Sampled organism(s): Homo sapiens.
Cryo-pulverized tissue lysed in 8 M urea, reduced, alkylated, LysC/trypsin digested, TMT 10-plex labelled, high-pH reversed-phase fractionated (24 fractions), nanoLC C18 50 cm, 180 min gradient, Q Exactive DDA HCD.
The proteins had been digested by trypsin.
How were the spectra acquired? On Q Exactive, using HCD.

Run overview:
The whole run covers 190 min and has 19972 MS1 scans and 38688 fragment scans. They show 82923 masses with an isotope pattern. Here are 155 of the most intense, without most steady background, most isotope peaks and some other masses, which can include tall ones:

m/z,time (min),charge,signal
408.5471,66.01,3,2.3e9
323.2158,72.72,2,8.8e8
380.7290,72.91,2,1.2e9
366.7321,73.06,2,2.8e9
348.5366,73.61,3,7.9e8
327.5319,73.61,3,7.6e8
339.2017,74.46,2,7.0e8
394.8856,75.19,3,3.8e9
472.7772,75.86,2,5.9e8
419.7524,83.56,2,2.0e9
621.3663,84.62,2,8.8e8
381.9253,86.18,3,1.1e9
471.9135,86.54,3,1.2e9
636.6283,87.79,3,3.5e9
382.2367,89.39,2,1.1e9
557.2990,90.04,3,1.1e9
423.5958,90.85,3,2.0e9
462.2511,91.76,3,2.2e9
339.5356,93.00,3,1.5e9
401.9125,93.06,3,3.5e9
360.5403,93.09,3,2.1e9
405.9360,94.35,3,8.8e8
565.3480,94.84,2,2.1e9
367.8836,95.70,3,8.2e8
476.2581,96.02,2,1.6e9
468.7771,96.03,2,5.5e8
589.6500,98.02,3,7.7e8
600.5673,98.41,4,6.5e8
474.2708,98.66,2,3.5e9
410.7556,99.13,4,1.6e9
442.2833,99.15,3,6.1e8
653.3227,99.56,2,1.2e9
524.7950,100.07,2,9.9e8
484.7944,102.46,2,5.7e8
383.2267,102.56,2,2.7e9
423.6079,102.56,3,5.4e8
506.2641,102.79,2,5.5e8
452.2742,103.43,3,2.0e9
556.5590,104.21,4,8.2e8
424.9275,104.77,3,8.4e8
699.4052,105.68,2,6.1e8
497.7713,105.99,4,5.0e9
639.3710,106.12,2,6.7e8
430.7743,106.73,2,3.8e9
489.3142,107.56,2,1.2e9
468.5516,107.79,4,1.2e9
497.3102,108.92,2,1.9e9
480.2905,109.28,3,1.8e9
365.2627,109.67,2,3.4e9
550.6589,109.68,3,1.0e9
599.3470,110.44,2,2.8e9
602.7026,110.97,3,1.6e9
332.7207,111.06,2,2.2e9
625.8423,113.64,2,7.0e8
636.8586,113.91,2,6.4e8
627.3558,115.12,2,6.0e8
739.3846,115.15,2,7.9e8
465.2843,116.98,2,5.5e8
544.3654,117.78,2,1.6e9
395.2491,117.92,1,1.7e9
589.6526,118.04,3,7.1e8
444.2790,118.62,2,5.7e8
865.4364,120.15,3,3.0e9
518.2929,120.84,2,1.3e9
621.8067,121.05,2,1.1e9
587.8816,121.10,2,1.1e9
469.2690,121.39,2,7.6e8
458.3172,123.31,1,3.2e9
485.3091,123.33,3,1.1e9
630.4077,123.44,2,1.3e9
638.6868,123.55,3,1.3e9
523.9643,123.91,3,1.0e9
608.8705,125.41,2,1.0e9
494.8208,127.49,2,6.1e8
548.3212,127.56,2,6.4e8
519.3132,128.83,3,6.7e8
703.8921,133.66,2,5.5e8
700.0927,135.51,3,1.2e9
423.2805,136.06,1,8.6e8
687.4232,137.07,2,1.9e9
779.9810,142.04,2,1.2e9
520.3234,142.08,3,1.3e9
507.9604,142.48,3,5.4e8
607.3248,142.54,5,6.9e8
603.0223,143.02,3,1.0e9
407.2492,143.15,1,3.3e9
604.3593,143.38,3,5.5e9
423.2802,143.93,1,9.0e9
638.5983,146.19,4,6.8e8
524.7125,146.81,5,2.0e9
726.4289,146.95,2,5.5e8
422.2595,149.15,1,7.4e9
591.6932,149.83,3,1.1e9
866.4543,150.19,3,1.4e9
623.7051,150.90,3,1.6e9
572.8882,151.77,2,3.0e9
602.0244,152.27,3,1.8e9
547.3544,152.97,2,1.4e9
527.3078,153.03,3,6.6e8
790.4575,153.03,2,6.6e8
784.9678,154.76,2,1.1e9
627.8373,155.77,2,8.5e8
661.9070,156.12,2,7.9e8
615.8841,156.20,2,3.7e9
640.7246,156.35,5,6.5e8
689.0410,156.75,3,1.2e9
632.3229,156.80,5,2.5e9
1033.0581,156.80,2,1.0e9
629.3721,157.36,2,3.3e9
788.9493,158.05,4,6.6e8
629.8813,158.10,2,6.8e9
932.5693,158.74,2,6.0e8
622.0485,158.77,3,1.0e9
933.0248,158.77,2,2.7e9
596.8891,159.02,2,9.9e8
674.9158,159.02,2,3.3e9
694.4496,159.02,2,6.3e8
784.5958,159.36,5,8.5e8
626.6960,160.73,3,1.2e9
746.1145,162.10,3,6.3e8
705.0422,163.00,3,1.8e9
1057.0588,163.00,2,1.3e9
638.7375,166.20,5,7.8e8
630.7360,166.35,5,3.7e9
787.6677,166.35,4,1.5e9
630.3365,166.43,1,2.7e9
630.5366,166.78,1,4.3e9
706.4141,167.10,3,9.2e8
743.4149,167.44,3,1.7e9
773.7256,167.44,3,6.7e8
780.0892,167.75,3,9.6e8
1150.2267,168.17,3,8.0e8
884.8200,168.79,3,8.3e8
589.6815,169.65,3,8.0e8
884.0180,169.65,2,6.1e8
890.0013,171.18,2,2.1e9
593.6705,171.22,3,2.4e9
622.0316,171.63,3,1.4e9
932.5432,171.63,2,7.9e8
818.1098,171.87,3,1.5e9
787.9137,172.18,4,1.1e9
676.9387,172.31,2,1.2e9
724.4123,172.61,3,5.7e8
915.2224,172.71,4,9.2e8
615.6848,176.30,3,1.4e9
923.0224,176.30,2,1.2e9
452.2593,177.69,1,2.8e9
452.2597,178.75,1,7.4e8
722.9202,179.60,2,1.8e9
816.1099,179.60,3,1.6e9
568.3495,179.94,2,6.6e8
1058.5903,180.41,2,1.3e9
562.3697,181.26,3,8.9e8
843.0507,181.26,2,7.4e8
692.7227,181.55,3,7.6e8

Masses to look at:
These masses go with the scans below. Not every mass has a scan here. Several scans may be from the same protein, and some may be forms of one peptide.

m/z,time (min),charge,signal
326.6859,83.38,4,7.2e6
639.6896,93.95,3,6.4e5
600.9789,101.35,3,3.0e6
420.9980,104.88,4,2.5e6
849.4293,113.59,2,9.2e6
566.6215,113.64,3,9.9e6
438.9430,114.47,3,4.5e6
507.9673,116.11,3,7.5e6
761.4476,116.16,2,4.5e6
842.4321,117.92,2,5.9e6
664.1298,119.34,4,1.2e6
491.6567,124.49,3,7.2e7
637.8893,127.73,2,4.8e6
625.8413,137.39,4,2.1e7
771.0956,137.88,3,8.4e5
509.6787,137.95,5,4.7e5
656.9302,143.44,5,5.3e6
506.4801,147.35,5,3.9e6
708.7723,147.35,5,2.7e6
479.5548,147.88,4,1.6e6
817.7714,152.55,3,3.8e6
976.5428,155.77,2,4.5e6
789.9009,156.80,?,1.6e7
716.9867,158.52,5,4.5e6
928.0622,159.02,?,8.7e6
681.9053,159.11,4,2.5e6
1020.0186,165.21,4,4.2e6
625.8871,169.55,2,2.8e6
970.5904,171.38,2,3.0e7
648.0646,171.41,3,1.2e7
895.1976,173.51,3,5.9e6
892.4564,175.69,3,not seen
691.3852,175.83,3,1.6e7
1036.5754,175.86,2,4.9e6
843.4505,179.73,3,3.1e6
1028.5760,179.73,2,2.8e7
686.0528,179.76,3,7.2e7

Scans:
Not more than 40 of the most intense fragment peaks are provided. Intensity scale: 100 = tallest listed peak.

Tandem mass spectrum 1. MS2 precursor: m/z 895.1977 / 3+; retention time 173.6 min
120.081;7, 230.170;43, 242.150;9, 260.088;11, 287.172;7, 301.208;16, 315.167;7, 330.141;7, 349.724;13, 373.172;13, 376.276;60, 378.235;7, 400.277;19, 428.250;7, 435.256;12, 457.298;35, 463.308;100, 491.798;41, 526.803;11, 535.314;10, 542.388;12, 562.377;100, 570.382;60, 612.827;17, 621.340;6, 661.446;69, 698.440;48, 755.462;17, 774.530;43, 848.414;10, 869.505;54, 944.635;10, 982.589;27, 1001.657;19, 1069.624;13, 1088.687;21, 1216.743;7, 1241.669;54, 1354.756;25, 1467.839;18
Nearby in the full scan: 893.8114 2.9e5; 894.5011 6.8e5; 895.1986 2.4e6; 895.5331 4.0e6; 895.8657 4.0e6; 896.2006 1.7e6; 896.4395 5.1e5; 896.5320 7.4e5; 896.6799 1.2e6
Ion assignments:
- 230.17: cleaved tag
- 242.15: internal IQ
- 260.09: internal SGD
- 301.21: b1
- 315.17: internal NLS
- 330.14: internal QSGG
- 373.17: internal LSGD
- 376.28: y1
- 400.28: b2
- 457.30: b3
- 463.31: y2
- 542.39: a4
- 562.38: y3
- 570.38: b4
- 661.45: y4
- 698.44: b5
- 755.46: b6
- 774.53: y5
- 869.51: b7
- 944.64: y7
- 982.59: b8
- 1001.66: y8
- 1069.62: b9
- 1088.69: y9
- 1216.74: y10
- 1241.67: b11
- 1354.76: b12
- 1467.84: b13
Sequence: [+229.1629]-AVGIQGNLSGDLLQSGGLLVVSK[+229.1629]
How sure: 99%
Protein: Prostamide/prostaglandin F synthase (PRXL2B, Q8TBF2)

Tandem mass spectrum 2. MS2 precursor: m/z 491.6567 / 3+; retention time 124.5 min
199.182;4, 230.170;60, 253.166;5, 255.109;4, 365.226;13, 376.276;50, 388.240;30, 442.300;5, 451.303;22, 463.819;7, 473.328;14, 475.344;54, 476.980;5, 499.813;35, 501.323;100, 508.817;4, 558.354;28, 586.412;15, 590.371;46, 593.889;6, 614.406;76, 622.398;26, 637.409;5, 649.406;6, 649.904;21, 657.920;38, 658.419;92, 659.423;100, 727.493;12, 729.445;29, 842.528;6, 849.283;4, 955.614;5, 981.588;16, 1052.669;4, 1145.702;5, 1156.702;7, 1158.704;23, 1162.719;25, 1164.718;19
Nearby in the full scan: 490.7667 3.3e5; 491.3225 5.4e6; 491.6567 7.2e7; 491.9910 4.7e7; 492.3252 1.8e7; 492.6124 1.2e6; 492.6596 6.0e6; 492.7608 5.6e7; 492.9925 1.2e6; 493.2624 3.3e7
Ion assignments:
- 230.17: cleaved tag
- 365.23: y4-NH3^2
- 376.28: y1
- 388.24: b2
- 442.30: b6^2
- 473.33: a3
- 475.34: y2
- 499.81: b7^2
- 501.32: b3
- 586.41: a4
- 590.37: y3
- 593.89: y8^2
- 614.41: b4
- 727.49: b5
- 729.45: y4-NH3
- 842.53: y5-NH3
- 955.61: y6-NH3
- 981.59: b7-NH3
Sequence: [+229.1629]-GTLIIRDVK[+229.1629]
How sure: 99%
Protein: Basement membrane-specific heparan sulfate proteoglycan core protein (HSPG2, P98160)

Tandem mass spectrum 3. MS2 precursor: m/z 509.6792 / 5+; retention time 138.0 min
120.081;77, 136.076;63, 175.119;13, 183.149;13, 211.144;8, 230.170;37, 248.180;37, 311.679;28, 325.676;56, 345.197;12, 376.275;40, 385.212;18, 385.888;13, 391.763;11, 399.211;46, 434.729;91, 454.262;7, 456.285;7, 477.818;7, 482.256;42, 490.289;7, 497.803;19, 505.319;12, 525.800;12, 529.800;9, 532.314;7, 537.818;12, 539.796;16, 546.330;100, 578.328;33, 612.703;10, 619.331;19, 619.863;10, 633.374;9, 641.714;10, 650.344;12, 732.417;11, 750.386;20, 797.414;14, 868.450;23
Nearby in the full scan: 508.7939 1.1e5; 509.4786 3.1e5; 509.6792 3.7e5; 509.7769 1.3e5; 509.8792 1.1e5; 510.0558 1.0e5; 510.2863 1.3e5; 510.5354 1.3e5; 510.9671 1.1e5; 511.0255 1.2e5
Ion assignments:
- 120.08: immonium F
- 136.08: immonium Y
- 183.15: internal PL-CO
- 211.14: internal PL
- 230.17: cleaved tag
- 325.68: b4^2
- 345.20: b1
- 376.28: y1
- 385.89: y7^3
- 391.76: y4^2
- 399.21: b5^2
- 434.73: b6^2
- 454.26: a2
- 456.29: y5^2
- 482.26: b2
- 497.80: y6-CH4SO^2
- 529.80: y6^2
- 539.80: b8^2
- 546.33: y7-CH4SO^2
- 578.33: y7^2
- 650.34: b4
- 797.41: b5
- 868.45: b6
Sequence: [+229.1629]-DHPAFAPLYFPM[+15.9949]ELHRK[+229.1629] isolated at M+1
How sure: 95%
Protein: Heme oxygenase 2 (HMOX2, P30519)

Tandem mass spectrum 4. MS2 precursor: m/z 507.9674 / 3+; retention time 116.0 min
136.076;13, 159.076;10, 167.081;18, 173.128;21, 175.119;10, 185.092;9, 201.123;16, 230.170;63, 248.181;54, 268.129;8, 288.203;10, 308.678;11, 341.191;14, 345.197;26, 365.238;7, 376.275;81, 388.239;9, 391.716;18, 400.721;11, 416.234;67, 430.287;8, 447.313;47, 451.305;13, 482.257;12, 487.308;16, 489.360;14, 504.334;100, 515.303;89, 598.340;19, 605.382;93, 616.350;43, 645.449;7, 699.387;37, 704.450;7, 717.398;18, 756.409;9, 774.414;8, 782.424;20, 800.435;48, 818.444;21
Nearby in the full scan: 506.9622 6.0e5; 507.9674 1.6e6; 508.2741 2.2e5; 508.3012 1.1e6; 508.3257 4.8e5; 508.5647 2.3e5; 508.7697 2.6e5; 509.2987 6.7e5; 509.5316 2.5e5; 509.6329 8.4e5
Ion assignments:
- 159.08: internal TG
- 173.13: internal VT-CO
- 201.12: internal VT
- 230.17: cleaved tag
- 345.20: b1
- 376.28: y1
- 388.24: a2
- 416.23: b2
- 430.29: y2-NH3
- 447.31: y2
- 487.31: a3
- 504.33: y3
- 515.30: b3
- 598.34: b4-H2O
- 605.38: y4
- 616.35: b4
- 699.39: b5-H2O
- 704.45: y5
- 717.40: b5
- 800.44: b6-H2O
- 818.44: b6
Sequence: [+229.1629]-DAVTTTVTGAK[+229.1629]
How sure: 99%
Protein: Perilipin-2 (PLIN2, Q99541)

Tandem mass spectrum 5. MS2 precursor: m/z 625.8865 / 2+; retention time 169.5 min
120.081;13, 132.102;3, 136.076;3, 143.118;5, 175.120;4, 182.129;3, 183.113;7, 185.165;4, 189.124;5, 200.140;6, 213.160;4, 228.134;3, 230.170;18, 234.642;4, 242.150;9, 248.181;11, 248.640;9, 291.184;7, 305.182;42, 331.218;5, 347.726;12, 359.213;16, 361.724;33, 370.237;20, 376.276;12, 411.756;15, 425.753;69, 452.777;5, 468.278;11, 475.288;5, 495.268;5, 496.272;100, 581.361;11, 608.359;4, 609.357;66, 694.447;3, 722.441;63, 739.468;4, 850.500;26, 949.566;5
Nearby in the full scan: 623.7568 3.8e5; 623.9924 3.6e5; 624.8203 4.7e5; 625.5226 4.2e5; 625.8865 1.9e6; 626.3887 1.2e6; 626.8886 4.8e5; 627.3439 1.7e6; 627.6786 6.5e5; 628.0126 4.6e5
Ion assignments:
- 132.10: y1
- 185.17: internal VL-CO
- 189.12: y2
- 200.14: internal QV-CO
- 213.16: internal VL
- 228.13: internal QV
- 230.17: cleaved tag
- 242.15: internal LQ
- 331.22: a1
- 359.21: b1
- 361.72: b4^2
- 425.75: b5^2
- 468.28: a2
- 475.29: b6^2
- 496.27: b2
- 581.36: a3
- 609.36: b3
- 694.45: a4
- 722.44: b4
- 850.50: b5
- 949.57: b6
Sequence: [+229.1629]-EHILQVLGI
How sure: 99%
Protein: Prostamide/prostaglandin F synthase (PRXL2B, Q8TBF2)

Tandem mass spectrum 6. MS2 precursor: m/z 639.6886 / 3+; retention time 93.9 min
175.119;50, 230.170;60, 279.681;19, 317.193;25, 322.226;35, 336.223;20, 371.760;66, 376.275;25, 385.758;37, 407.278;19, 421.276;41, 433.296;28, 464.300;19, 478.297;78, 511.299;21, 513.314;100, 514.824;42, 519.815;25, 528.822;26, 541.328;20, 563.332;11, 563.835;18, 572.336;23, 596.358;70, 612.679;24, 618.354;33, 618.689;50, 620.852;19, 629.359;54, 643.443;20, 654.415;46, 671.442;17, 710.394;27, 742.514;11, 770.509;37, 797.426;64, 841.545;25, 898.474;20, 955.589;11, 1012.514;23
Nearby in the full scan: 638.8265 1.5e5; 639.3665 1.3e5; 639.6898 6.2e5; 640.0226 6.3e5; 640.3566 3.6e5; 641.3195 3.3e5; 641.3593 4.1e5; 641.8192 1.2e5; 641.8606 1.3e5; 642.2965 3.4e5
Ion assignments:
- 175.12: y1
- 230.17: cleaved tag
- 279.68: b3^2
- 317.19: y3
- 336.22: b4^2
- 385.76: b5^2
- 421.28: b6^2
- 478.30: b7^2
- 513.31: y5
- 519.82: b8-H2O^2
- 528.82: b8^2
- 541.33: b3-NH3
- 563.33: b9-H2O^2
- 572.34: b9^2
- 618.35: p-CH4SO^3
- 618.69: p-CH4SO^3 iso1
- 620.85: b10-NH3^2
- 629.36: b10^2
- 643.44: a4
- 654.42: b4-NH3
- 671.44: b4
- 710.39: y7-CH4SO
- 742.51: a5
- 770.51: b5
- 797.43: y8-CH4SO
- 841.55: b6
- 898.47: y9-CH4SO
- 955.59: b7
- 1012.51: y10-CH4SO
Sequence: [+229.1629]-RTALVANTSNM[+15.9949]PVAAR
How sure: 99%
Protein: V-type proton ATPase catalytic subunit A (ATP6V1A, P38606)

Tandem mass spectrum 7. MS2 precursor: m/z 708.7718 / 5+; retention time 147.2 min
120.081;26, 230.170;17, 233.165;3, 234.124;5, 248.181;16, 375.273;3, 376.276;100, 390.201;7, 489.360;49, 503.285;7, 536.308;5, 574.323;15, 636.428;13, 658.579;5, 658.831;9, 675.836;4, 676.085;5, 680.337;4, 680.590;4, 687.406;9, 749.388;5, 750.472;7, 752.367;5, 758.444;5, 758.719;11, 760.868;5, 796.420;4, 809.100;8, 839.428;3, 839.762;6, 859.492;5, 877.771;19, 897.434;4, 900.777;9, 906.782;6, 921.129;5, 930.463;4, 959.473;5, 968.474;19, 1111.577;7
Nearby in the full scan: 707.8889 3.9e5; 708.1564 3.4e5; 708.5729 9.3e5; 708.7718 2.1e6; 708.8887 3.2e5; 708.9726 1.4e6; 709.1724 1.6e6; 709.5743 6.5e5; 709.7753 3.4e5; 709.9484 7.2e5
Ion assignments:
- 120.08: immonium F
- 230.17: cleaved tag
- 376.28: y1
- 390.20: b1
- 489.36: y2
- 503.29: b2
- 574.32: b3
- 636.43: y3
- 687.41: b4
- 750.47: y4
- 758.44: b5
- 758.72: b17^3
- 839.43: b19^3
- 839.76: b19^3 iso1
- 859.49: b6
- 877.77: b20^3
- 906.78: b21^3
- 930.46: b22^3
- 968.47: b23^3
- 1111.58: b8
Sequence: [+229.1629]-C[+57.0215]LALATHDNPLRREEMHLEDSANFIK[+229.1629] isolated at M+1
How sure: 98%
Protein: Sarcoplasmic/endoplasmic reticulum calcium ATPase 2 (ATP2A2, P16615)

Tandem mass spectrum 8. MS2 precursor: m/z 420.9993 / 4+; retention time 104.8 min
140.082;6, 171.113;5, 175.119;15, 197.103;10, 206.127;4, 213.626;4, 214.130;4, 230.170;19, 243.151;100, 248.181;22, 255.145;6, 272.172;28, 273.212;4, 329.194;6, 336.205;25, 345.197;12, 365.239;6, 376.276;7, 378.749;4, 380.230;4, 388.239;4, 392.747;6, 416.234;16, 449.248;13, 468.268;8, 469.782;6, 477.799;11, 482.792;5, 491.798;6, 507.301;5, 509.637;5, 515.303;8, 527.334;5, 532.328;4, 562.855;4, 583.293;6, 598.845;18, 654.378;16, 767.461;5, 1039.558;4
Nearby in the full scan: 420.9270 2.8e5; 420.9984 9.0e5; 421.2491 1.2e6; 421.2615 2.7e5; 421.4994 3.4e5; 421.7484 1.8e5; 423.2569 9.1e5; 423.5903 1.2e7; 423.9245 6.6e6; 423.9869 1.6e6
Ion assignments:
- 171.11: internal AV
- 175.12: y1
- 206.13: y3-NH3^2
- 214.13: internal GR
- 230.17: cleaved tag
- 243.15: y4^2
- 255.15: y2-NH3
- 272.17: y2
- 336.21: b4^2
- 345.20: b1
- 388.24: a2
- 392.75: b5^2
- 416.23: b2
- 449.25: y8^2
- 468.27: y4-NH3
- 482.79: b7-H2O^2
- 491.80: b7^2
- 515.30: b3
- 532.33: b8-H2O^2
- 583.29: y5-NH3
- 598.85: b9^2
- 654.38: b4-NH3
- 767.46: b5-NH3
Sequence: [+229.1629]-DAVRIPTVDGRPR
How sure: 99%
Protein: NHS-like protein 3 (NHSL3, Q9P206)

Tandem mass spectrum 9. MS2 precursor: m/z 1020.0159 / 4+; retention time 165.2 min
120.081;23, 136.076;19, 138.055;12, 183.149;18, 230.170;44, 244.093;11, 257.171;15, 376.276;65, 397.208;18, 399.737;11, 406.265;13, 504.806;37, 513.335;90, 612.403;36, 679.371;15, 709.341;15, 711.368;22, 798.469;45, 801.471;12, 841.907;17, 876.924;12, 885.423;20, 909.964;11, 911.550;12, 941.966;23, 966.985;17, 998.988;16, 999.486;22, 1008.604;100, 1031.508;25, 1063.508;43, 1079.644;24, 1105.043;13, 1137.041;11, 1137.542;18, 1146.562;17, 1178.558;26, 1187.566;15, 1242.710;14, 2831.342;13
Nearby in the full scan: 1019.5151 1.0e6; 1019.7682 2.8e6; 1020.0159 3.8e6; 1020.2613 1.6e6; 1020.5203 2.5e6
Ion assignments:
- 120.08: immonium F
- 136.08: immonium Y
- 230.17: cleaved tag
- 244.09: internal NE
- 257.17: y2^2
- 376.28: y1
- 397.21: internal PIGE
- 399.74: y5^2
- 504.81: y7^2
- 513.34: y2
- 612.40: y3
- 711.37: b10^2
- 798.47: y5
- 801.47: b5-CH4SO
- 841.91: b12^2
- 885.42: b13^2
- 911.55: y6
- 941.97: b14^2
- 998.99: b15^2
- 999.49: b15^2 iso1
- 1008.60: y7
- 1063.51: b16^2
- 1079.64: y8
- 1137.04: b17^2
- 1137.54: b17^2 iso1
- 1178.56: b18-H2O^2
- 1187.57: b18^2
- 1242.71: y9
Sequence: [+229.1629]-M[+15.9949]FILDRVEGDTC[+57.0215]SLNEFTITGSTYAPIGEVHK[+229.1629] isolated at M+2
How sure: 99%
Protein: Sarcoplasmic/endoplasmic reticulum calcium ATPase 2 (ATP2A2, P16615)

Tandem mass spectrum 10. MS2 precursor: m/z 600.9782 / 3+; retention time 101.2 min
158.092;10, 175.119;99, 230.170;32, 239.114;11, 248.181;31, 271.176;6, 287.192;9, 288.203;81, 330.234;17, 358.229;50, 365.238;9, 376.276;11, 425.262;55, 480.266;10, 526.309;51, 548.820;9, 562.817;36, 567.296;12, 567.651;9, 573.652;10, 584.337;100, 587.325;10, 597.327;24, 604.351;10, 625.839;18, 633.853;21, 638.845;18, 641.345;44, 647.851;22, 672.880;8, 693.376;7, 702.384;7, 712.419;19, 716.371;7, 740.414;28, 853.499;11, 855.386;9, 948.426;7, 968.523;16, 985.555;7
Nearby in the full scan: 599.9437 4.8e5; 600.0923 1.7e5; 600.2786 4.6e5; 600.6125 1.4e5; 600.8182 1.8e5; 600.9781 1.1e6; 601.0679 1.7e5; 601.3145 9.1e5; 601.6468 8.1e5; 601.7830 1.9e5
Ion assignments:
- 158.09: y1-NH3
- 175.12: y1
- 230.17: cleaved tag
- 239.11: internal TH
- 271.18: y2-NH3
- 287.19: b1
- 288.20: y2
- 330.23: a2
- 358.23: b2
- 425.26: y3
- 526.31: y4
- 562.82: b9^2
- 641.35: b5
- 712.42: a6
- 740.41: b6
- 853.50: b7
- 948.43: y7
- 968.52: b8
Sequence: [+229.1629]-GAPEGVIDRC[+47.9847]THIR
How sure: 85%
Protein: Sarcoplasmic/endoplasmic reticulum calcium ATPase 2 (ATP2A2, P16615)

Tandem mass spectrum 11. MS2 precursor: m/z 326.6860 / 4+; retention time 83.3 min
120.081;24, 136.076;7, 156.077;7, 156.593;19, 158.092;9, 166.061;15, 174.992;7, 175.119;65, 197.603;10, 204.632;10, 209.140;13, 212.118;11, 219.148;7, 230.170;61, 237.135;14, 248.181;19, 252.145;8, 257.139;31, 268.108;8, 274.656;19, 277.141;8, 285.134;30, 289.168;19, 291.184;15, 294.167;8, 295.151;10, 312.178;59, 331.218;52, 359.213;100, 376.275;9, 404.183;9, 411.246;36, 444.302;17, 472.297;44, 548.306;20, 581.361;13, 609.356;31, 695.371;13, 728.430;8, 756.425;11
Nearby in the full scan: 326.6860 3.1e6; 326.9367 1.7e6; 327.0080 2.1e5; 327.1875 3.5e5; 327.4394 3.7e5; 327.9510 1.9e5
Ion assignments:
- 120.08: immonium F
- 156.59: y2^2
- 158.09: y1-NH3
- 175.12: y1
- 230.17: cleaved tag
- 237.14: y7^4
- 257.14: internal HF-CO
- 274.66: y4^2
- 285.13: internal HF
- 294.17: y2-H2O
- 295.15: y2-NH3
- 312.18: y2
- 331.22: a1
- 359.21: b1
- 411.25: y3
- 444.30: a2
- 472.30: b2
- 548.31: y4
- 581.36: a3
- 609.36: b3
- 695.37: y5
- 728.43: a4
- 756.43: b4
Sequence: [+229.1629]-EIHFHVHR
How sure: 99%
Protein: Lysocardiolipin acyltransferase 1 (LCLAT1, Q6UWP7)

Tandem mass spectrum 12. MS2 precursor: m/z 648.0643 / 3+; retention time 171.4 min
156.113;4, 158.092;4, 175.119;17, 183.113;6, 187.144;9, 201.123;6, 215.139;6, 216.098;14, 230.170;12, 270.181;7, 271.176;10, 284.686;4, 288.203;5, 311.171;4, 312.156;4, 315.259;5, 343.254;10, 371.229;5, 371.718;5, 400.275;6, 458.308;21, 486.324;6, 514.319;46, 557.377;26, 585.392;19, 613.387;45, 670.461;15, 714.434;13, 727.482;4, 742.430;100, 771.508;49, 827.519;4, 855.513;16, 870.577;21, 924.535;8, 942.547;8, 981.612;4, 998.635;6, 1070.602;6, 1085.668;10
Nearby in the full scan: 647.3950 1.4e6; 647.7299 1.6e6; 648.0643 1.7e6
Ion assignments:
- 158.09: y1-NH3
- 175.12: y1
- 183.11: internal IS-H2O
- 187.14: internal TI-CO
- 201.12: internal IS
- 215.14: internal TI
- 216.10: internal SQ
- 230.17: cleaved tag
- 270.18: internal IVG
- 271.18: y2-NH3
- 288.20: y2
- 315.26: a1
- 343.25: b1
- 371.23: internal TIVG
- 400.28: b2
- 458.31: y4
- 486.32: a3
- 514.32: b3
- 557.38: y5
- 585.39: a4
- 613.39: b4
- 670.46: y6
- 714.43: a5
- 742.43: b5
- 771.51: y7
- 827.52: a6
- 855.51: b6
- 870.58: y8
- 924.54: b7-H2O
- 942.55: b7
- 981.61: y9-NH3
- 998.64: y9
- 1070.60: b8
- 1085.67: y10
Sequence: [+229.1629]-IGNVEISQVTIVGIIR isolated at M+2
How sure: 99%
Protein: Replication protein A 32 kDa subunit (RPA2, P15927)

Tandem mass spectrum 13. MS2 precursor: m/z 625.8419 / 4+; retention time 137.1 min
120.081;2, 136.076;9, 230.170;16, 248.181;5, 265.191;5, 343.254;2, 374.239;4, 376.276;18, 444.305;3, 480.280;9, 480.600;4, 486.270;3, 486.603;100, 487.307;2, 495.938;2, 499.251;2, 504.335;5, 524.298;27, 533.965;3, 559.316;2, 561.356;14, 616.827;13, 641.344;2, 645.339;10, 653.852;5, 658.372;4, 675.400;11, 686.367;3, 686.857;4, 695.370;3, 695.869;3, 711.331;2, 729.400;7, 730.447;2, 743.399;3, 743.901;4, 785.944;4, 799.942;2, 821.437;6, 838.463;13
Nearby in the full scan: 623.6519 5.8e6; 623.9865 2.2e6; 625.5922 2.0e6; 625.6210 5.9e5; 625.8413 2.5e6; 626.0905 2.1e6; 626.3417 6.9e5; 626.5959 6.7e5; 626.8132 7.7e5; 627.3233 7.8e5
Ion assignments:
- 120.08: immonium F
- 136.08: immonium Y
- 230.17: cleaved tag
- 343.25: b1
- 374.24: b4^2
- 376.28: y1
- 444.31: b2
- 480.28: b6^2
- 487.31: y2-NH3
- 504.34: y2
- 559.32: b8^2
- 561.36: y3
- 616.83: b9^2
- 645.34: b10^2
- 658.37: y4-NH3
- 675.40: y4
- 730.45: b4-NH3
- 821.44: y5-NH3
- 838.46: y5
Sequence: [+229.1629]-ITFRPDSADGM[+15.9949]LLYNGQK[+229.1629]
How sure: 90%
Protein: Basement membrane-specific heparan sulfate proteoglycan core protein (HSPG2, P98160)

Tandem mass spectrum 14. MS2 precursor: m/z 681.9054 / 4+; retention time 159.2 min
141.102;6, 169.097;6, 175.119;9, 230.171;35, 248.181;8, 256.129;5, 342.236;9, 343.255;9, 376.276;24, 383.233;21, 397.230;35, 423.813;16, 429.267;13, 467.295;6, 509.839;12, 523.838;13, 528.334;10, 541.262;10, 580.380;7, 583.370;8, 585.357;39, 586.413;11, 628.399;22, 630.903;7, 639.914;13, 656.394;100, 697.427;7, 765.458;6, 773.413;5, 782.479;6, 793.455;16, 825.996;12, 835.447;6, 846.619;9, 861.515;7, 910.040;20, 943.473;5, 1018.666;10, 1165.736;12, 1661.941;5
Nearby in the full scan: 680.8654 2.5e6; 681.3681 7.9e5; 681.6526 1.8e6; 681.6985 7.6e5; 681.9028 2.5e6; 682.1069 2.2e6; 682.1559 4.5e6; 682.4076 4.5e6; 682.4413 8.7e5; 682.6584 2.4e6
Ion assignments:
- 141.10: internal PA-CO
- 169.10: internal PA
- 230.17: cleaved tag
- 256.13: internal PAS
- 376.28: y1
- 397.23: b7^2
- 423.81: y3^2
- 429.27: b3
- 509.84: y5^2
- 528.33: b4
- 541.26: internal PASGLD
- 583.37: y6^2
- 585.36: b5
- 628.40: a6
- 630.90: y7-H2O^2
- 639.91: y7^2
- 656.39: b6
- 697.43: y8^2
- 765.46: a7
- 782.48: y10^2
- 793.46: b7
- 826.00: y11^2
- 846.62: y3
- 861.52: y12^2
- 910.04: y13^2
- 1018.67: y5
- 1165.74: y6
Sequence: [+229.1629]-AGAVGAHLPASGLDIFGDLK[+229.1629]K[+229.1629]
How sure: 99%
Protein: Signal peptidase complex catalytic subunit SEC11C (SEC11C, Q9BY50)

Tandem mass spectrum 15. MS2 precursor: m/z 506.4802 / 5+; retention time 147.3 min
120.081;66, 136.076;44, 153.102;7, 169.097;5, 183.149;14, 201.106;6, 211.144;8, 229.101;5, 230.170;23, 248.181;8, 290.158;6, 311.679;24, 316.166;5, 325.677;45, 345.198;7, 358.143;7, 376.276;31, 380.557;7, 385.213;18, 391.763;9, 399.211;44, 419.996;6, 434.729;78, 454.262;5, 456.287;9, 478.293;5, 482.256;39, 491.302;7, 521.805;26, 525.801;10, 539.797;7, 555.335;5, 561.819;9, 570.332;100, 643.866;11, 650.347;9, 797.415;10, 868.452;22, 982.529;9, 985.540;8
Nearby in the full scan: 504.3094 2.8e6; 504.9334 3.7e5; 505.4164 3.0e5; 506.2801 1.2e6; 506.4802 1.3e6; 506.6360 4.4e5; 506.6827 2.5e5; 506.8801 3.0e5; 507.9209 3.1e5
Ion assignments:
- 120.08: immonium F
- 136.08: immonium Y
- 169.10: internal PA
- 183.15: internal PL-CO
- 201.11: internal PM-CO
- 211.14: internal PL
- 229.10: internal PM
- 230.17: cleaved tag
- 290.16: b3^2
- 316.17: internal PAF
- 325.68: b4^2
- 345.20: b1
- 358.14: internal PME
- 376.28: y1
- 380.56: y7^3
- 391.76: y4^2
- 399.21: b5^2
- 434.73: b6^2
- 454.26: a2
- 456.29: y5^2
- 482.26: b2
- 521.81: y6^2
- 539.80: b8^2
- 561.82: y7-NH3^2
- 570.33: y7^2
- 643.87: y8^2
- 650.35: b4
- 797.42: b5
- 868.45: b6
Sequence: [+229.1629]-DHPAFAPLYFPMELHRK[+229.1629] isolated at M+1
How sure: 99%
Protein: Heme oxygenase 2 (HMOX2, P30519)

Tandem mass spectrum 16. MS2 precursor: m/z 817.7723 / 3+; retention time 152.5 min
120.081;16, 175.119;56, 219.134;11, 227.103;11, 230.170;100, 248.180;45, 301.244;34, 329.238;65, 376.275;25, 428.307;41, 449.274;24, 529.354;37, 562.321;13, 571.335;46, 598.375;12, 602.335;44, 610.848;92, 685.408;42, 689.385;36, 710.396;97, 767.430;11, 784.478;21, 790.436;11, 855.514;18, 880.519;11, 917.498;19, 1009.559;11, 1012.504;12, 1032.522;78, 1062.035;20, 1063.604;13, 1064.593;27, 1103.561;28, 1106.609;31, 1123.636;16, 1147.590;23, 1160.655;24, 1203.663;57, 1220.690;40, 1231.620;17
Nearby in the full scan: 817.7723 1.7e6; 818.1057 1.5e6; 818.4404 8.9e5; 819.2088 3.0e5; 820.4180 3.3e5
Ion assignments:
- 175.12: y1
- 227.10: internal PE
- 230.17: cleaved tag
- 301.24: a1
- 329.24: b1
- 428.31: b2
- 449.27: y7^2
- 529.35: b3
- 562.32: y9^2
- 571.34: y4
- 602.34: y10-NH3^2
- 610.85: y10^2
- 689.39: b4
- 710.40: y12^2
- 767.43: y6-NH3
- 880.52: y7-NH3
- 917.50: b6
- 1009.56: y8-NH3
- 1012.50: y17^2
- 1032.52: b7
- 1062.04: y18^2
- 1103.56: b8
- 1106.61: y9-NH3
- 1123.64: y9
- 1203.66: y10-NH3
- 1220.69: y10
- 1231.62: b9
Sequence: [+229.1629]-VVTC[+57.0215]EVDAQPPELGRPLWR
How sure: 99%
Protein: Catechol O-methyltransferase domain-containing protein 1 (COMTD1, Q86VU5)

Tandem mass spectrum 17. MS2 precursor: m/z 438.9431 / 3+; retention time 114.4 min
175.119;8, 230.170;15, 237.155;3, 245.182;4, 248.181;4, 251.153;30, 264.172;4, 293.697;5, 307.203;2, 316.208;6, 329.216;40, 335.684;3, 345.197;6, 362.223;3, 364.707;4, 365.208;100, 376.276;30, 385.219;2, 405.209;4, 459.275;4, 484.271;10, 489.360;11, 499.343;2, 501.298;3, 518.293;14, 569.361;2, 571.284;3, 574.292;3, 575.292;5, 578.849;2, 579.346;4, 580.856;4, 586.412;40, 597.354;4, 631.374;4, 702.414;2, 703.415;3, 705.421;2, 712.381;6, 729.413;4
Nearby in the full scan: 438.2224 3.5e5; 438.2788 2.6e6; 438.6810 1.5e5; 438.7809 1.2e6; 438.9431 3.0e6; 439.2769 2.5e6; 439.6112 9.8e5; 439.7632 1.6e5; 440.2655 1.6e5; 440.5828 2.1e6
Ion assignments:
- 230.17: cleaved tag
- 245.18: y2^2
- 251.15: b2^2
- 345.20: b1
- 365.21: b4^2
- 376.28: y1
- 385.22: internal RLD
- 484.27: b2-NH3
- 489.36: y2
- 501.30: b2
- 586.41: y3
- 597.35: b3-NH3
- 712.38: b4-NH3
- 729.41: b4
Sequence: [+229.1629]-DRLDPLK[+229.1629]
How sure: 98%
Protein: WD repeat-containing protein 70 (WDR70, Q9NW82)

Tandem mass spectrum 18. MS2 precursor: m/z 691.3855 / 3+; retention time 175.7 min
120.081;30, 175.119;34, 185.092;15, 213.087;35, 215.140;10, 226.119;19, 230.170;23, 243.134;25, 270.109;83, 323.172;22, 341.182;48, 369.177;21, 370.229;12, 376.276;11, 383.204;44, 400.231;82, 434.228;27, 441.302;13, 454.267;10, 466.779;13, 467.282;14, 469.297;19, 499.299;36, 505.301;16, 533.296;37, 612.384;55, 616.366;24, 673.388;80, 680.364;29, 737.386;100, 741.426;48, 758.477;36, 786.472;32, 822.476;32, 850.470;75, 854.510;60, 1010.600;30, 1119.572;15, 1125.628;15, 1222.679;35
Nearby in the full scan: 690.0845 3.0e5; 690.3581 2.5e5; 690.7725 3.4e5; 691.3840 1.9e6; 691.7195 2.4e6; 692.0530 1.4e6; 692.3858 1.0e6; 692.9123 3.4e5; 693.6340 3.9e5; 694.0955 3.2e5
Ion assignments:
- 120.08: immonium F
- 175.12: y1
- 185.09: internal PD-CO
- 213.09: internal PD
- 215.14: internal LE-CO
- 226.12: internal PQ
- 230.17: cleaved tag
- 243.13: internal LE
- 270.11: internal PDG
- 369.18: internal PDGV
- 370.23: b2-CH4SO
- 383.20: y3-NH3
- 400.23: y3
- 434.23: b2
- 469.30: b3-CH4SO
- 499.30: y4
- 505.30: a3
- 533.30: b3
- 612.38: y5
- 616.37: b4-CH4SO
- 673.39: b5-CH4SO
- 680.36: b4
- 737.39: b5
- 741.43: y6
- 786.47: b6-CH4SO
- 822.48: a6
- 850.47: b6
- 854.51: y7
- 1010.60: y9
- 1119.57: b9
- 1125.63: y10
- 1222.68: y11
Sequence: [+229.1629]-GM[+15.9949]VFGIPDGVLELVPQR
How sure: 99%
Protein: Basement membrane-specific heparan sulfate proteoglycan core protein (HSPG2, P98160)

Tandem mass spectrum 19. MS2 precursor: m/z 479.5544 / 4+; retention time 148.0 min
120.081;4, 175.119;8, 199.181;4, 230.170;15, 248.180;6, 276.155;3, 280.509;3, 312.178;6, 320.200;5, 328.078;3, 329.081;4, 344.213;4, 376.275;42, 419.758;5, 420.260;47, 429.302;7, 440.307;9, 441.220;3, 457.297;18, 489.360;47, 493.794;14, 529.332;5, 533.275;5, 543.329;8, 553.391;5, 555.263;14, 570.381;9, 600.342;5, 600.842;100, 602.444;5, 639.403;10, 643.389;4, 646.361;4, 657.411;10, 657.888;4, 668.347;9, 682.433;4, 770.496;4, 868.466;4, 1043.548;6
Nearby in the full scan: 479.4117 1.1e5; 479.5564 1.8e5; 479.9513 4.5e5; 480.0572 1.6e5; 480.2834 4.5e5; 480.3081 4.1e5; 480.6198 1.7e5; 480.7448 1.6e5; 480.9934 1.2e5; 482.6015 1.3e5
Ion assignments:
- 120.08: immonium F
- 230.17: cleaved tag
- 280.51: b3^3
- 376.28: y1
- 420.26: b3^2
- 489.36: y2
- 493.79: b4^2
- 543.33: b5^2
- 600.84: b6^2
- 602.44: y3
Sequence: [+229.1629]-K[+229.1629]HDFVDLIIK[+229.1629]
How sure: 99%
Protein: Serine/threonine-protein phosphatase 6 regulatory subunit 3 (PPP6R3, Q5H9R7)

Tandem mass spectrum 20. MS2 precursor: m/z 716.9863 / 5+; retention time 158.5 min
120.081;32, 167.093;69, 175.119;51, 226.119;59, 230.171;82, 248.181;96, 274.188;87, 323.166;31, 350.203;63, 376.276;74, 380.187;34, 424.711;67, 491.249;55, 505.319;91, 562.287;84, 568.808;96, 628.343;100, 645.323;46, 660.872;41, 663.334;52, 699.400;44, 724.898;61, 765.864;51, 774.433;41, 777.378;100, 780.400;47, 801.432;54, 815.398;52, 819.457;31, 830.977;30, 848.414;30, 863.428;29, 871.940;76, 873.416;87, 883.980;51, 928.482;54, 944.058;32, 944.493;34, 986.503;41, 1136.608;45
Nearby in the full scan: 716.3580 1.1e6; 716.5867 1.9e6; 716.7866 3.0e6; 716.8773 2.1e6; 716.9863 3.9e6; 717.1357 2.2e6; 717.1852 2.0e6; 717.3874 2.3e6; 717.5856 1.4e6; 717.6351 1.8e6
Ion assignments:
- 175.12: y1
- 226.12: internal PQ
- 230.17: cleaved tag
- 274.19: y2
- 491.25: b2
- 562.29: b3
- 628.34: y5
- 645.32: b4-H2O
- 663.33: b4
- 765.86: b13^2
- 777.38: b5
- 815.40: b14^2
- 848.41: b6
- 863.43: b15-NH3^2
- 871.94: b15^2
- 928.48: b16^2
- 1136.61: y10-CH4SO
Sequence: [+229.1629]-C[+57.0215]TATNAAGTTQSHVLLLVQALPQISM[+15.9949]PQEVR isolated at M+1
How sure: 80%
Competing matches: [+229.1629]-C[+57.0215]TATNAAGTTQSHVLLLVQALP[+15.9949]QISMPQEVR isolated at M+1 (10%)
The site of the modification is ambiguous.
Protein: Basement membrane-specific heparan sulfate proteoglycan core protein (HSPG2, P98160)

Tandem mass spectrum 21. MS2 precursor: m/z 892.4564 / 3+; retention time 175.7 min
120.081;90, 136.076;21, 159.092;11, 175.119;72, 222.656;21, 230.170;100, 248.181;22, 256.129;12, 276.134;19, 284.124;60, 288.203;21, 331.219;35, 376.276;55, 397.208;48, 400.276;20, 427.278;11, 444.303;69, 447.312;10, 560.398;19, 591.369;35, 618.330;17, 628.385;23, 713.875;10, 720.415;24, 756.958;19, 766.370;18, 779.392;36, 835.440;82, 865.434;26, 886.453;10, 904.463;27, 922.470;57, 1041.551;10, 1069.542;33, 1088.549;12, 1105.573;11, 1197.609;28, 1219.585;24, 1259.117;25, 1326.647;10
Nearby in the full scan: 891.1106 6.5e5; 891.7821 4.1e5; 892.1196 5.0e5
Ion assignments:
- 120.08: immonium F
- 175.12: y1
- 222.66: y3^2
- 230.17: cleaved tag
- 276.13: internal FQ
- 331.22: b1
- 427.28: y3-NH3
- 444.30: b2
- 591.37: b3
- 720.42: b4
- 835.44: b5
- 886.45: p-NH3^3
- 904.46: b6-H2O
- 922.47: b6
- 1041.55: a7
- 1069.54: b7
- 1088.55: y9-NH3
- 1105.57: y9
- 1197.61: b8
- 1219.59: y10-NH3
Sequence: [+229.1629]-TLFEDSFQQIMSFSPQDLRR isolated at M+1
How sure: 95%
Protein: E3 ubiquitin-protein ligase Itchy homolog (ITCH, Q96J02)

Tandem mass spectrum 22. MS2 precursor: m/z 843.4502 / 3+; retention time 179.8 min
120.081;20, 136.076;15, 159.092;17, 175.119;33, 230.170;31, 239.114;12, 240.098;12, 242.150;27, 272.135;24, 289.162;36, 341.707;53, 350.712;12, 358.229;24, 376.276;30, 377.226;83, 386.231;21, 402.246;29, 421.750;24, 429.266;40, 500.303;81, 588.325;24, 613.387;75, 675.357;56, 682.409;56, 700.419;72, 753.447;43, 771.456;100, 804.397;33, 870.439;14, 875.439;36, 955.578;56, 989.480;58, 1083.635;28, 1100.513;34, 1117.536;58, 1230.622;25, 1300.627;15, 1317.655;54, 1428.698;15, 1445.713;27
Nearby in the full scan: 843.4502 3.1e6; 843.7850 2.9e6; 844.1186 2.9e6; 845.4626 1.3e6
Ion assignments:
- 159.09: immonium W
- 175.12: y1
- 230.17: cleaved tag
- 242.15: internal LQ
- 272.14: y2-NH3
- 289.16: y2
- 358.23: b1
- 402.25: y3
- 429.27: b2
- 500.30: b3
- 588.33: y4
- 613.39: b4
- 675.36: y5
- 682.41: b5-H2O
- 700.42: b5
- 753.45: b6-H2O
- 771.46: b6
- 804.40: y6
- 870.44: y15-H2O^2
- 875.44: y7
- 955.58: b8
- 989.48: y8
- 1083.64: b9
- 1100.51: y9-NH3
- 1117.54: y9
- 1230.62: y10
- 1300.63: y11-NH3
- 1317.66: y11
- 1428.70: y12-NH3
- 1445.71: y12
Sequence: [+229.1629]-QAALSAALQQSLQNAESWINR
How sure: 99%
Protein: Disco-interacting protein 2 homolog B (DIP2B, Q9P265)

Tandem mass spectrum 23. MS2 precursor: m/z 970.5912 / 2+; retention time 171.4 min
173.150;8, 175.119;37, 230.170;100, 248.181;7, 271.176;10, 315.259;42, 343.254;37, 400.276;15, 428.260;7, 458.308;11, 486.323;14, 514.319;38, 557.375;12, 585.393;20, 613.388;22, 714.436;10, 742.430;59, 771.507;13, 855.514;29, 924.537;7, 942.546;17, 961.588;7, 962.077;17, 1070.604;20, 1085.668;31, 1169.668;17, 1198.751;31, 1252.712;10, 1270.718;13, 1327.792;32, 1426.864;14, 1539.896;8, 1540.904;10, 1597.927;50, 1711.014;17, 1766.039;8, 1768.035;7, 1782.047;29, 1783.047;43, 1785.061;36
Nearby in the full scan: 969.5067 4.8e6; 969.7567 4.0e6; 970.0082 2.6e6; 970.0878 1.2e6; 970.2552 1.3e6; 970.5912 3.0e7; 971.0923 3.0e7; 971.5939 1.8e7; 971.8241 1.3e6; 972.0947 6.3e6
Ion assignments:
- 175.12: y1
- 230.17: cleaved tag
- 271.18: y2-NH3
- 315.26: a1
- 343.25: b1
- 400.28: b2
- 458.31: y4
- 486.32: a3
- 514.32: b3
- 557.38: y5
- 585.39: a4
- 613.39: b4
- 714.44: a5
- 742.43: b5
- 771.51: y7
- 855.51: b6
- 924.54: b7-H2O
- 942.55: b7
- 961.59: p-H2O^2
- 962.08: p-NH3^2
- 1070.60: b8
- 1085.67: y10
- 1169.67: b9
- 1198.75: y11
- 1252.71: b10-H2O
- 1270.72: b10
- 1327.79: y12
- 1426.86: y13
- 1539.90: b13
- 1540.90: y14
- 1597.93: y15
Sequence: [+229.1629]-IGNVEISQVTIVGIIR
How sure: 99%
Protein: Replication protein A 32 kDa subunit (RPA2, P15927)

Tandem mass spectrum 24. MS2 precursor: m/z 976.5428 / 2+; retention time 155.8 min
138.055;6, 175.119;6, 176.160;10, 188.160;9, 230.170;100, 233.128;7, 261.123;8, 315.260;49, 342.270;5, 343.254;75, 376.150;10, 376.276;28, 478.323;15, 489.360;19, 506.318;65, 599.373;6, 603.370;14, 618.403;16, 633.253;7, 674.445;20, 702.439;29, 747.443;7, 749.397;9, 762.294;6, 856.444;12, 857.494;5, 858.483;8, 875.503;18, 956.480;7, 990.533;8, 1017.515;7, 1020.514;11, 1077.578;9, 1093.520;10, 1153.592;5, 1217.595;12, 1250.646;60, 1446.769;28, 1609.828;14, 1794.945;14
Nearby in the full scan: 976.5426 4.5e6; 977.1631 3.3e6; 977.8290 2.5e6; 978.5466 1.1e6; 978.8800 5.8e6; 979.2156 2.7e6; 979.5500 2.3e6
Ion assignments:
- 230.17: cleaved tag
- 233.13: internal YP-CO
- 261.12: internal YP
- 315.26: a1
- 343.25: b1
- 376.15: internal PYD
- 376.28: y1
- 478.32: a2
- 489.36: y2
- 506.32: b2
- 603.37: b3
- 618.40: y3
- 633.25: internal PYDQE
- 674.45: a4
- 702.44: b4
- 747.44: y4
- 762.29: internal PYDQEE
- 857.49: y5-H2O
- 858.48: y5-NH3
- 875.50: y5
- 990.53: y6
- 1077.58: b7
- 1153.59: y7
- 1250.65: y8
- 1446.77: y10
- 1609.83: y11
Sequence: [+229.1629]-IYPVPYDQEELK[+229.1629]
How sure: 99%
Protein: UDP-glucuronosyltransferase 1A6 (UGT1A6, P19224)

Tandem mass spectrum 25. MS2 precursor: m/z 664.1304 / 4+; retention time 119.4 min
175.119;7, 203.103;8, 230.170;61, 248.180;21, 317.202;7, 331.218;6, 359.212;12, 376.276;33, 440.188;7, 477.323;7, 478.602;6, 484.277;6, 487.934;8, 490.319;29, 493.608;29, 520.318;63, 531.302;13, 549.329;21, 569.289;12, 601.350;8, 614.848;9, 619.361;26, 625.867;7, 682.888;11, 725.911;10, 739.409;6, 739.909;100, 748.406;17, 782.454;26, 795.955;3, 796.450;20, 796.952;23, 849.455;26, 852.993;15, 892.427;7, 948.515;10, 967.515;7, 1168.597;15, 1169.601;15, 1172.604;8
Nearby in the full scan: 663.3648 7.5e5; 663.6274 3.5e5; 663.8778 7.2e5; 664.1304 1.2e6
Ion assignments:
- 230.17: cleaved tag
- 317.20: b1
- 376.28: y1
- 440.19: internal PNGGN
- 490.32: y2
- 493.61: b10^3
- 520.32: b5^2
- 531.30: y7^2
- 569.29: b3
- 601.35: y3-H2O
- 619.36: y3
- 625.87: b7^2
- 682.89: b9^2
- 739.91: b10^2
- 748.41: y4
- 796.45: b11^2
- 796.95: b11^2 iso1
- 849.46: y5
- 852.99: b12^2
- 948.52: y6
Sequence: [+229.1629]-SHDLK[+229.1629]PNGGNILVTEENK[+229.1629] isolated at M+1
How sure: 99%
Protein: E3 ubiquitin-protein ligase Itchy homolog (ITCH, Q96J02)

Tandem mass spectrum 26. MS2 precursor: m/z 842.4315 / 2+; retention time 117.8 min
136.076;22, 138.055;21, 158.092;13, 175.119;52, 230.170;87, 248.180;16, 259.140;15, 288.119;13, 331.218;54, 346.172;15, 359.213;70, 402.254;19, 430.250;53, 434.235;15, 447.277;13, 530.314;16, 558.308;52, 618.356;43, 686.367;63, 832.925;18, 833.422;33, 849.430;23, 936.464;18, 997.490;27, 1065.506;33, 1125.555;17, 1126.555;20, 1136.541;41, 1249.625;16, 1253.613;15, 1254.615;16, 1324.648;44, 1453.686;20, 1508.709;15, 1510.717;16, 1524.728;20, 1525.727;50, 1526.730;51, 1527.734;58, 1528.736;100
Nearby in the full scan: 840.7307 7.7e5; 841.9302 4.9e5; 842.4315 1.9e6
Ion assignments: no assignments
Sequence: no peptide assigned

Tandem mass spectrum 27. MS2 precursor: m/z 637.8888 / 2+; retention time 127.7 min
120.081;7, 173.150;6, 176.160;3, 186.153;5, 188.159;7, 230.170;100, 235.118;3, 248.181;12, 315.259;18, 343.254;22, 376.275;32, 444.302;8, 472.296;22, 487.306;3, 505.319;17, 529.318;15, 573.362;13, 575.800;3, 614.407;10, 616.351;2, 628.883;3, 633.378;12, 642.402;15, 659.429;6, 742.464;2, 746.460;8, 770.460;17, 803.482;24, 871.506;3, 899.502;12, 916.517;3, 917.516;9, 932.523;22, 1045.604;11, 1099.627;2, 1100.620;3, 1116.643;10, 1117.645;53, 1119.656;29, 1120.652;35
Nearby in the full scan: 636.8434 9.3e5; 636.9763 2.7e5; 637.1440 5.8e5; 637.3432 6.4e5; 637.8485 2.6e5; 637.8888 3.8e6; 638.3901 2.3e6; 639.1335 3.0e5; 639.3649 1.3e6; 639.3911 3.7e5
Ion assignments:
- 230.17: cleaved tag
- 315.26: a1
- 343.25: b1
- 376.28: y1
- 444.30: a2
- 472.30: b2
- 487.31: y2-H2O
- 505.32: y2
- 529.32: b3
- 614.41: a4
- 616.35: y3-NH3
- 628.88: p-H2O^2
- 633.38: y3
- 642.40: b4
- 742.46: a5
- 746.46: y4
- 770.46: b5
- 803.48: y5
- 871.51: a6
- 899.50: b6
- 932.52: y6
Sequence: [+229.1629]-LEGLQEK[+229.1629]
How sure: 98%
Protein: Endothelial cell-selective adhesion molecule (ESAM, Q96AP7)

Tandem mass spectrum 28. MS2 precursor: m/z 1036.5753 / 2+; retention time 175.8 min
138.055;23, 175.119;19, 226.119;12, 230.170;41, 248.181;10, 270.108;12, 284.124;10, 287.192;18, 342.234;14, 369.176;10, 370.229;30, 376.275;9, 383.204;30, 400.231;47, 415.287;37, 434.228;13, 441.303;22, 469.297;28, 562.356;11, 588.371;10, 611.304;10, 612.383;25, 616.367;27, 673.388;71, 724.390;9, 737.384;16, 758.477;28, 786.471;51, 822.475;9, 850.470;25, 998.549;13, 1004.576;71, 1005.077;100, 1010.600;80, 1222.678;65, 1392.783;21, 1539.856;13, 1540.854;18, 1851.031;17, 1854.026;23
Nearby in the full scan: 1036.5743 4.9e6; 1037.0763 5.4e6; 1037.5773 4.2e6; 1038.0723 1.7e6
The same neutral mass as scan 18, at another charge and at about the same time. The peaks in common include that scan's b2, b5, b6, y1, y3, y5, y9 and y11.
Ion assignments:
- 175.12: y1
- 230.17: cleaved tag
- 270.11: internal PDG
- 287.19: b1
- 369.18: internal PDGV
- 370.23: b2-CH4SO
- 383.20: y3-NH3
- 400.23: y3
- 434.23: b2
- 469.30: b3-CH4SO
- 611.30: internal PDGVLE
- 612.38: y5
- 616.37: b4-CH4SO
- 673.39: b5-CH4SO
- 737.38: b5
- 786.47: b6-CH4SO
- 822.48: a6
- 850.47: b6
- 998.55: b8-CH4SO
- 1004.58: p-CH4SO^2
- 1005.08: p-CH4SO^2 iso1
- 1010.60: y9
- 1222.68: y11
- 1392.78: y13
- 1539.86: y14
- 1540.85: y14 iso1
Sequence: [+229.1629]-GM[+15.9949]VFGIPDGVLELVPQR
How sure: 99%
Protein: Basement membrane-specific heparan sulfate proteoglycan core protein (HSPG2, P98160)

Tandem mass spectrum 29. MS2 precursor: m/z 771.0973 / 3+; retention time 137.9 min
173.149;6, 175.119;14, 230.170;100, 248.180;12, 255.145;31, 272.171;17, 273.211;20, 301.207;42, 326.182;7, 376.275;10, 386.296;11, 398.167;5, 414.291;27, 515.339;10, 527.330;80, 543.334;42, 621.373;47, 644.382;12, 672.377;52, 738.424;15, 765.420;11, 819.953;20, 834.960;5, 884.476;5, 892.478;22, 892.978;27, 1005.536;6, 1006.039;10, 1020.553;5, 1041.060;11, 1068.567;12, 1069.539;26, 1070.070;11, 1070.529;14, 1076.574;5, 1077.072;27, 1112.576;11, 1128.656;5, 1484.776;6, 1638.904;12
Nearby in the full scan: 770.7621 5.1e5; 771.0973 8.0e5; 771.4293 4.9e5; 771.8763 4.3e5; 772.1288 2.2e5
Ion assignments:
- 175.12: y1
- 230.17: cleaved tag
- 255.15: y2-NH3
- 272.17: y2
- 273.21: a1
- 301.21: b1
- 326.18: y3-NH3
- 386.30: a2
- 398.17: internal PAND
- 414.29: b2
- 515.34: a3
- 527.33: y5
- 543.33: b3
- 621.37: y9^2
- 644.38: a4
- 672.38: b4
- 819.95: y13^2
- 834.96: b11^2
- 884.48: y14^2
- 892.48: b12^2
- 892.98: b12^2 iso1
- 1005.54: y16^2
- 1006.04: y16^2 iso1
- 1069.54: b8
- 1128.66: y8
- 1638.90: y13
Sequence: [+229.1629]-ALEEPANDIK[+229.1629]EDAIAPR isolated at M+1
How sure: 99%
Protein: Endothelial cell-selective adhesion molecule (ESAM, Q96AP7)

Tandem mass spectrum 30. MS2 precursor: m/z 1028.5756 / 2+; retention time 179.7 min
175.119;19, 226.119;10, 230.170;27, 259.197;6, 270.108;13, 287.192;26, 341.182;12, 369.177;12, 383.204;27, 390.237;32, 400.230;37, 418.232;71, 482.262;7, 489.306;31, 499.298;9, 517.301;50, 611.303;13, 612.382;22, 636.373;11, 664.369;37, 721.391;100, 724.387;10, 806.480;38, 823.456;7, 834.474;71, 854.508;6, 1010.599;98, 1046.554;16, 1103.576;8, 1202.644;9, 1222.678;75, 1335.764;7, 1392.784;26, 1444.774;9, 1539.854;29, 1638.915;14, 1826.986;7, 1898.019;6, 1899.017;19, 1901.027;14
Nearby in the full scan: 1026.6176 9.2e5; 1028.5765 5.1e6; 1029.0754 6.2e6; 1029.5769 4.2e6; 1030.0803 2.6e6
Against scan 18, this peptide measures about 16.00 Da lighter. The peaks in common include scan 18's y1, y3, y4, y5, y7, y9 and y11. Moved by the same mass: that scan's b2 to 418.23, b3 to 517.30, b4 to 664.37, b5 to 721.39, b6 to 834.47.
Ion assignments:
- 175.12: y1
- 226.12: internal PQ
- 230.17: cleaved tag
- 259.20: a1
- 270.11: internal PDG
- 287.19: b1
- 369.18: internal PDGV
- 383.20: y3-NH3
- 390.24: a2
- 400.23: y3
- 418.23: b2
- 482.26: internal PDGVL
- 489.31: a3
- 499.30: y4
- 517.30: b3
- 611.30: internal PDGVLE
- 612.38: y5
- 636.37: a4
- 664.37: b4
- 721.39: b5
- 806.48: a6
- 834.47: b6
- 854.51: y7
- 1010.60: y9
- 1046.55: b8
- 1103.58: b9
- 1202.64: b10
- 1222.68: y11
- 1335.76: y12
- 1392.78: y13
- 1444.77: b12
- 1539.85: y14
- 1638.92: y15
Sequence: [+229.1629]-GMVFGIPDGVLELVPQR
How sure: 99%
Protein: Basement membrane-specific heparan sulfate proteoglycan core protein (HSPG2, P98160)

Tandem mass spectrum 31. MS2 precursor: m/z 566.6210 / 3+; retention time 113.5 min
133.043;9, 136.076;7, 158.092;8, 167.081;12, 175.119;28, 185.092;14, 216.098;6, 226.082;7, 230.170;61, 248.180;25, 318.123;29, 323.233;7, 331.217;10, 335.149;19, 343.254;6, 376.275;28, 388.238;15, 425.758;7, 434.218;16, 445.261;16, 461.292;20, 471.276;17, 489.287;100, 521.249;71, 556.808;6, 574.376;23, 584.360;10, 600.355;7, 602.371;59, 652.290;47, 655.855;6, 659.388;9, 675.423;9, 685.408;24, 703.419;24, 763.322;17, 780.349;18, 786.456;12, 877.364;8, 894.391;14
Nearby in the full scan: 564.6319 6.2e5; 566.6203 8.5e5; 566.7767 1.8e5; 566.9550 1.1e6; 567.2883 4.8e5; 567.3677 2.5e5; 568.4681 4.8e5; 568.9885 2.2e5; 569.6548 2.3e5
Ion assignments:
- 133.04: immonium C(cam)
- 158.09: y1-NH3
- 175.12: y1
- 216.10: internal TN
- 230.17: cleaved tag
- 318.12: y2-NH3
- 331.22: b1
- 335.15: y2
- 388.24: b2
- 434.22: y3
- 461.29: a3
- 471.28: b3-H2O
- 489.29: b3
- 521.25: y4
- 574.38: a4
- 584.36: b4-H2O
- 602.37: b4
- 652.29: y5
- 675.42: a5
- 685.41: b5-H2O
- 703.42: b5
- 763.32: y6-NH3
- 780.35: y6
- 786.46: b6-H2O
- 877.36: y7-NH3
- 894.39: y7
Sequence: [+229.1629]-TGTLTTNQMSVC[+57.0215]R
How sure: 99%
Protein: Sarcoplasmic/endoplasmic reticulum calcium ATPase 2 (ATP2A2, P16615) (or a close relative)

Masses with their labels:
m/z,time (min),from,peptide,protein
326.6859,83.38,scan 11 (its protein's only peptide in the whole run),[+229.1629]-EIHFHVHR,LCLAT1 (rests on one peptide)
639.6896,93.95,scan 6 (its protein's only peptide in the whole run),[+229.1629]-RTALVANTSNM[+15.9949]PVAAR,ATP6V1A (rests on one peptide)
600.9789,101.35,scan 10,[+229.1629]-GAPEGVIDRC[+47.9847]THIR,ATP2A2
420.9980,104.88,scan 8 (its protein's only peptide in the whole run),[+229.1629]-DAVRIPTVDGRPR,NHSL3 (rests on one peptide)
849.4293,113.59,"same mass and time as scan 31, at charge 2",[+229.1629]-TGTLTTNQMSVC[+57.0215]R,ATP2A2 (or a close relative)
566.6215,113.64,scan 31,[+229.1629]-TGTLTTNQMSVC[+57.0215]R,ATP2A2 (or a close relative)
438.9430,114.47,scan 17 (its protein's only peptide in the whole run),[+229.1629]-DRLDPLK[+229.1629],WDR70 (rests on one peptide)
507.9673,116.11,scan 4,[+229.1629]-DAVTTTVTGAK[+229.1629],PLIN2
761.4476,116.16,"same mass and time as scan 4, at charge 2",[+229.1629]-DAVTTTVTGAK[+229.1629],PLIN2
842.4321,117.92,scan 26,unknown,-
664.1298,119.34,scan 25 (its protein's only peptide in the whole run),[+229.1629]-SHDLK[+229.1629]PNGGNILVTEENK[+229.1629] isolated at M+1,ITCH (rests on one peptide)
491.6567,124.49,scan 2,[+229.1629]-GTLIIRDVK[+229.1629],HSPG2
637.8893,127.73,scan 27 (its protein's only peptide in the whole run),[+229.1629]-LEGLQEK[+229.1629],ESAM (rests on one peptide)
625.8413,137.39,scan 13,[+229.1629]-ITFRPDSADGM[+15.9949]LLYNGQK[+229.1629],HSPG2
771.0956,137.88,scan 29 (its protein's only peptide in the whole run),[+229.1629]-ALEEPANDIK[+229.1629]EDAIAPR isolated at M+1,ESAM (rests on one peptide)
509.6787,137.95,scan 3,[+229.1629]-DHPAFAPLYFPM[+15.9949]ELHRK[+229.1629] isolated at M+1,HMOX2
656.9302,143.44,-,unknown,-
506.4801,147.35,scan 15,[+229.1629]-DHPAFAPLYFPMELHRK[+229.1629] isolated at M+1,HMOX2
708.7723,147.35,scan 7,[+229.1629]-C[+57.0215]LALATHDNPLRREEMHLEDSANFIK[+229.1629] isolated at M+1,ATP2A2
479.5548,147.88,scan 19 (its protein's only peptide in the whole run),[+229.1629]-K[+229.1629]HDFVDLIIK[+229.1629],PPP6R3 (rests on one peptide)
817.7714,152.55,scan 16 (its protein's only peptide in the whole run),[+229.1629]-VVTC[+57.0215]EVDAQPPELGRPLWR,COMTD1 (rests on one peptide)
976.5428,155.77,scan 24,[+229.1629]-IYPVPYDQEELK[+229.1629],UGT1A6
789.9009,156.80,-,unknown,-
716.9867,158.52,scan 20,[+229.1629]-C[+57.0215]TATNAAGTTQSHVLLLVQALPQISM[+15.9949]PQEVR isolated at M+1 (site uncertain),HSPG2
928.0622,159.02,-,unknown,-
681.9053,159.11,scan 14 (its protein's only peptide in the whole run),[+229.1629]-AGAVGAHLPASGLDIFGDLK[+229.1629]K[+229.1629],SEC11C (rests on one peptide)
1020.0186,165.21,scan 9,[+229.1629]-M[+15.9949]FILDRVEGDTC[+57.0215]SLNEFTITGSTYAPIGEVHK[+229.1629] isolated at M+2,ATP2A2
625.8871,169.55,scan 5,[+229.1629]-EHILQVLGI,PRXL2B
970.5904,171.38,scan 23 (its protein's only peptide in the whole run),[+229.1629]-IGNVEISQVTIVGIIR,RPA2 (rests on one peptide)
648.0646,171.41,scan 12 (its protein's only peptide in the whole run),[+229.1629]-IGNVEISQVTIVGIIR isolated at M+2,RPA2 (rests on one peptide)
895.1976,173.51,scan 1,[+229.1629]-AVGIQGNLSGDLLQSGGLLVVSK[+229.1629],PRXL2B
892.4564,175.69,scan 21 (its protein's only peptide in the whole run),[+229.1629]-TLFEDSFQQIMSFSPQDLRR isolated at M+1,ITCH (rests on one peptide)
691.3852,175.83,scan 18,[+229.1629]-GM[+15.9949]VFGIPDGVLELVPQR,HSPG2
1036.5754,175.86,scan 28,[+229.1629]-GM[+15.9949]VFGIPDGVLELVPQR,HSPG2
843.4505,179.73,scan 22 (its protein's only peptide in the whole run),[+229.1629]-QAALSAALQQSLQNAESWINR,DIP2B (rests on one peptide)
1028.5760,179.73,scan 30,[+229.1629]-GMVFGIPDGVLELVPQR,HSPG2
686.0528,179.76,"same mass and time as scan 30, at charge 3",[+229.1629]-GMVFGIPDGVLELVPQR,HSPG2

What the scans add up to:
- Scans 1 and 5: 2 peptides of Prostamide/prostaglandin F synthase (PRXL2B, Q8TBF2). These scans cover residues 131-153 and 174-182 of its 198 residues.
- Scans 2, 13, 18, 20, 28 and 30: 4 peptides of Basement membrane-specific heparan sulfate proteoglycan core protein (HSPG2, P98160). These scans cover residues 462-470, 486-502, 3555-3585 and 3690-3707 of its 4391 residues.
- Scans 7, 9, 10 and 31: 4 peptides of Sarcoplasmic/endoplasmic reticulum calcium ATPase 2 (ATP2A2, P16615). These scans cover residues 353-397, 515-528 and 560-585 of its 1042 residues. 1 of the peptides could also come from a close relative.
- Scans 21 and 25: 2 peptides of E3 ubiquitin-protein ligase Itchy homolog (ITCH, Q96J02). These scans cover residues 556-575 and 717-734 of its 903 residues.
- Scans 27 and 29: 2 peptides of Endothelial cell-selective adhesion molecule (ESAM, Q96AP7). These scans cover residues 113-119 and 277-293 of its 390 residues.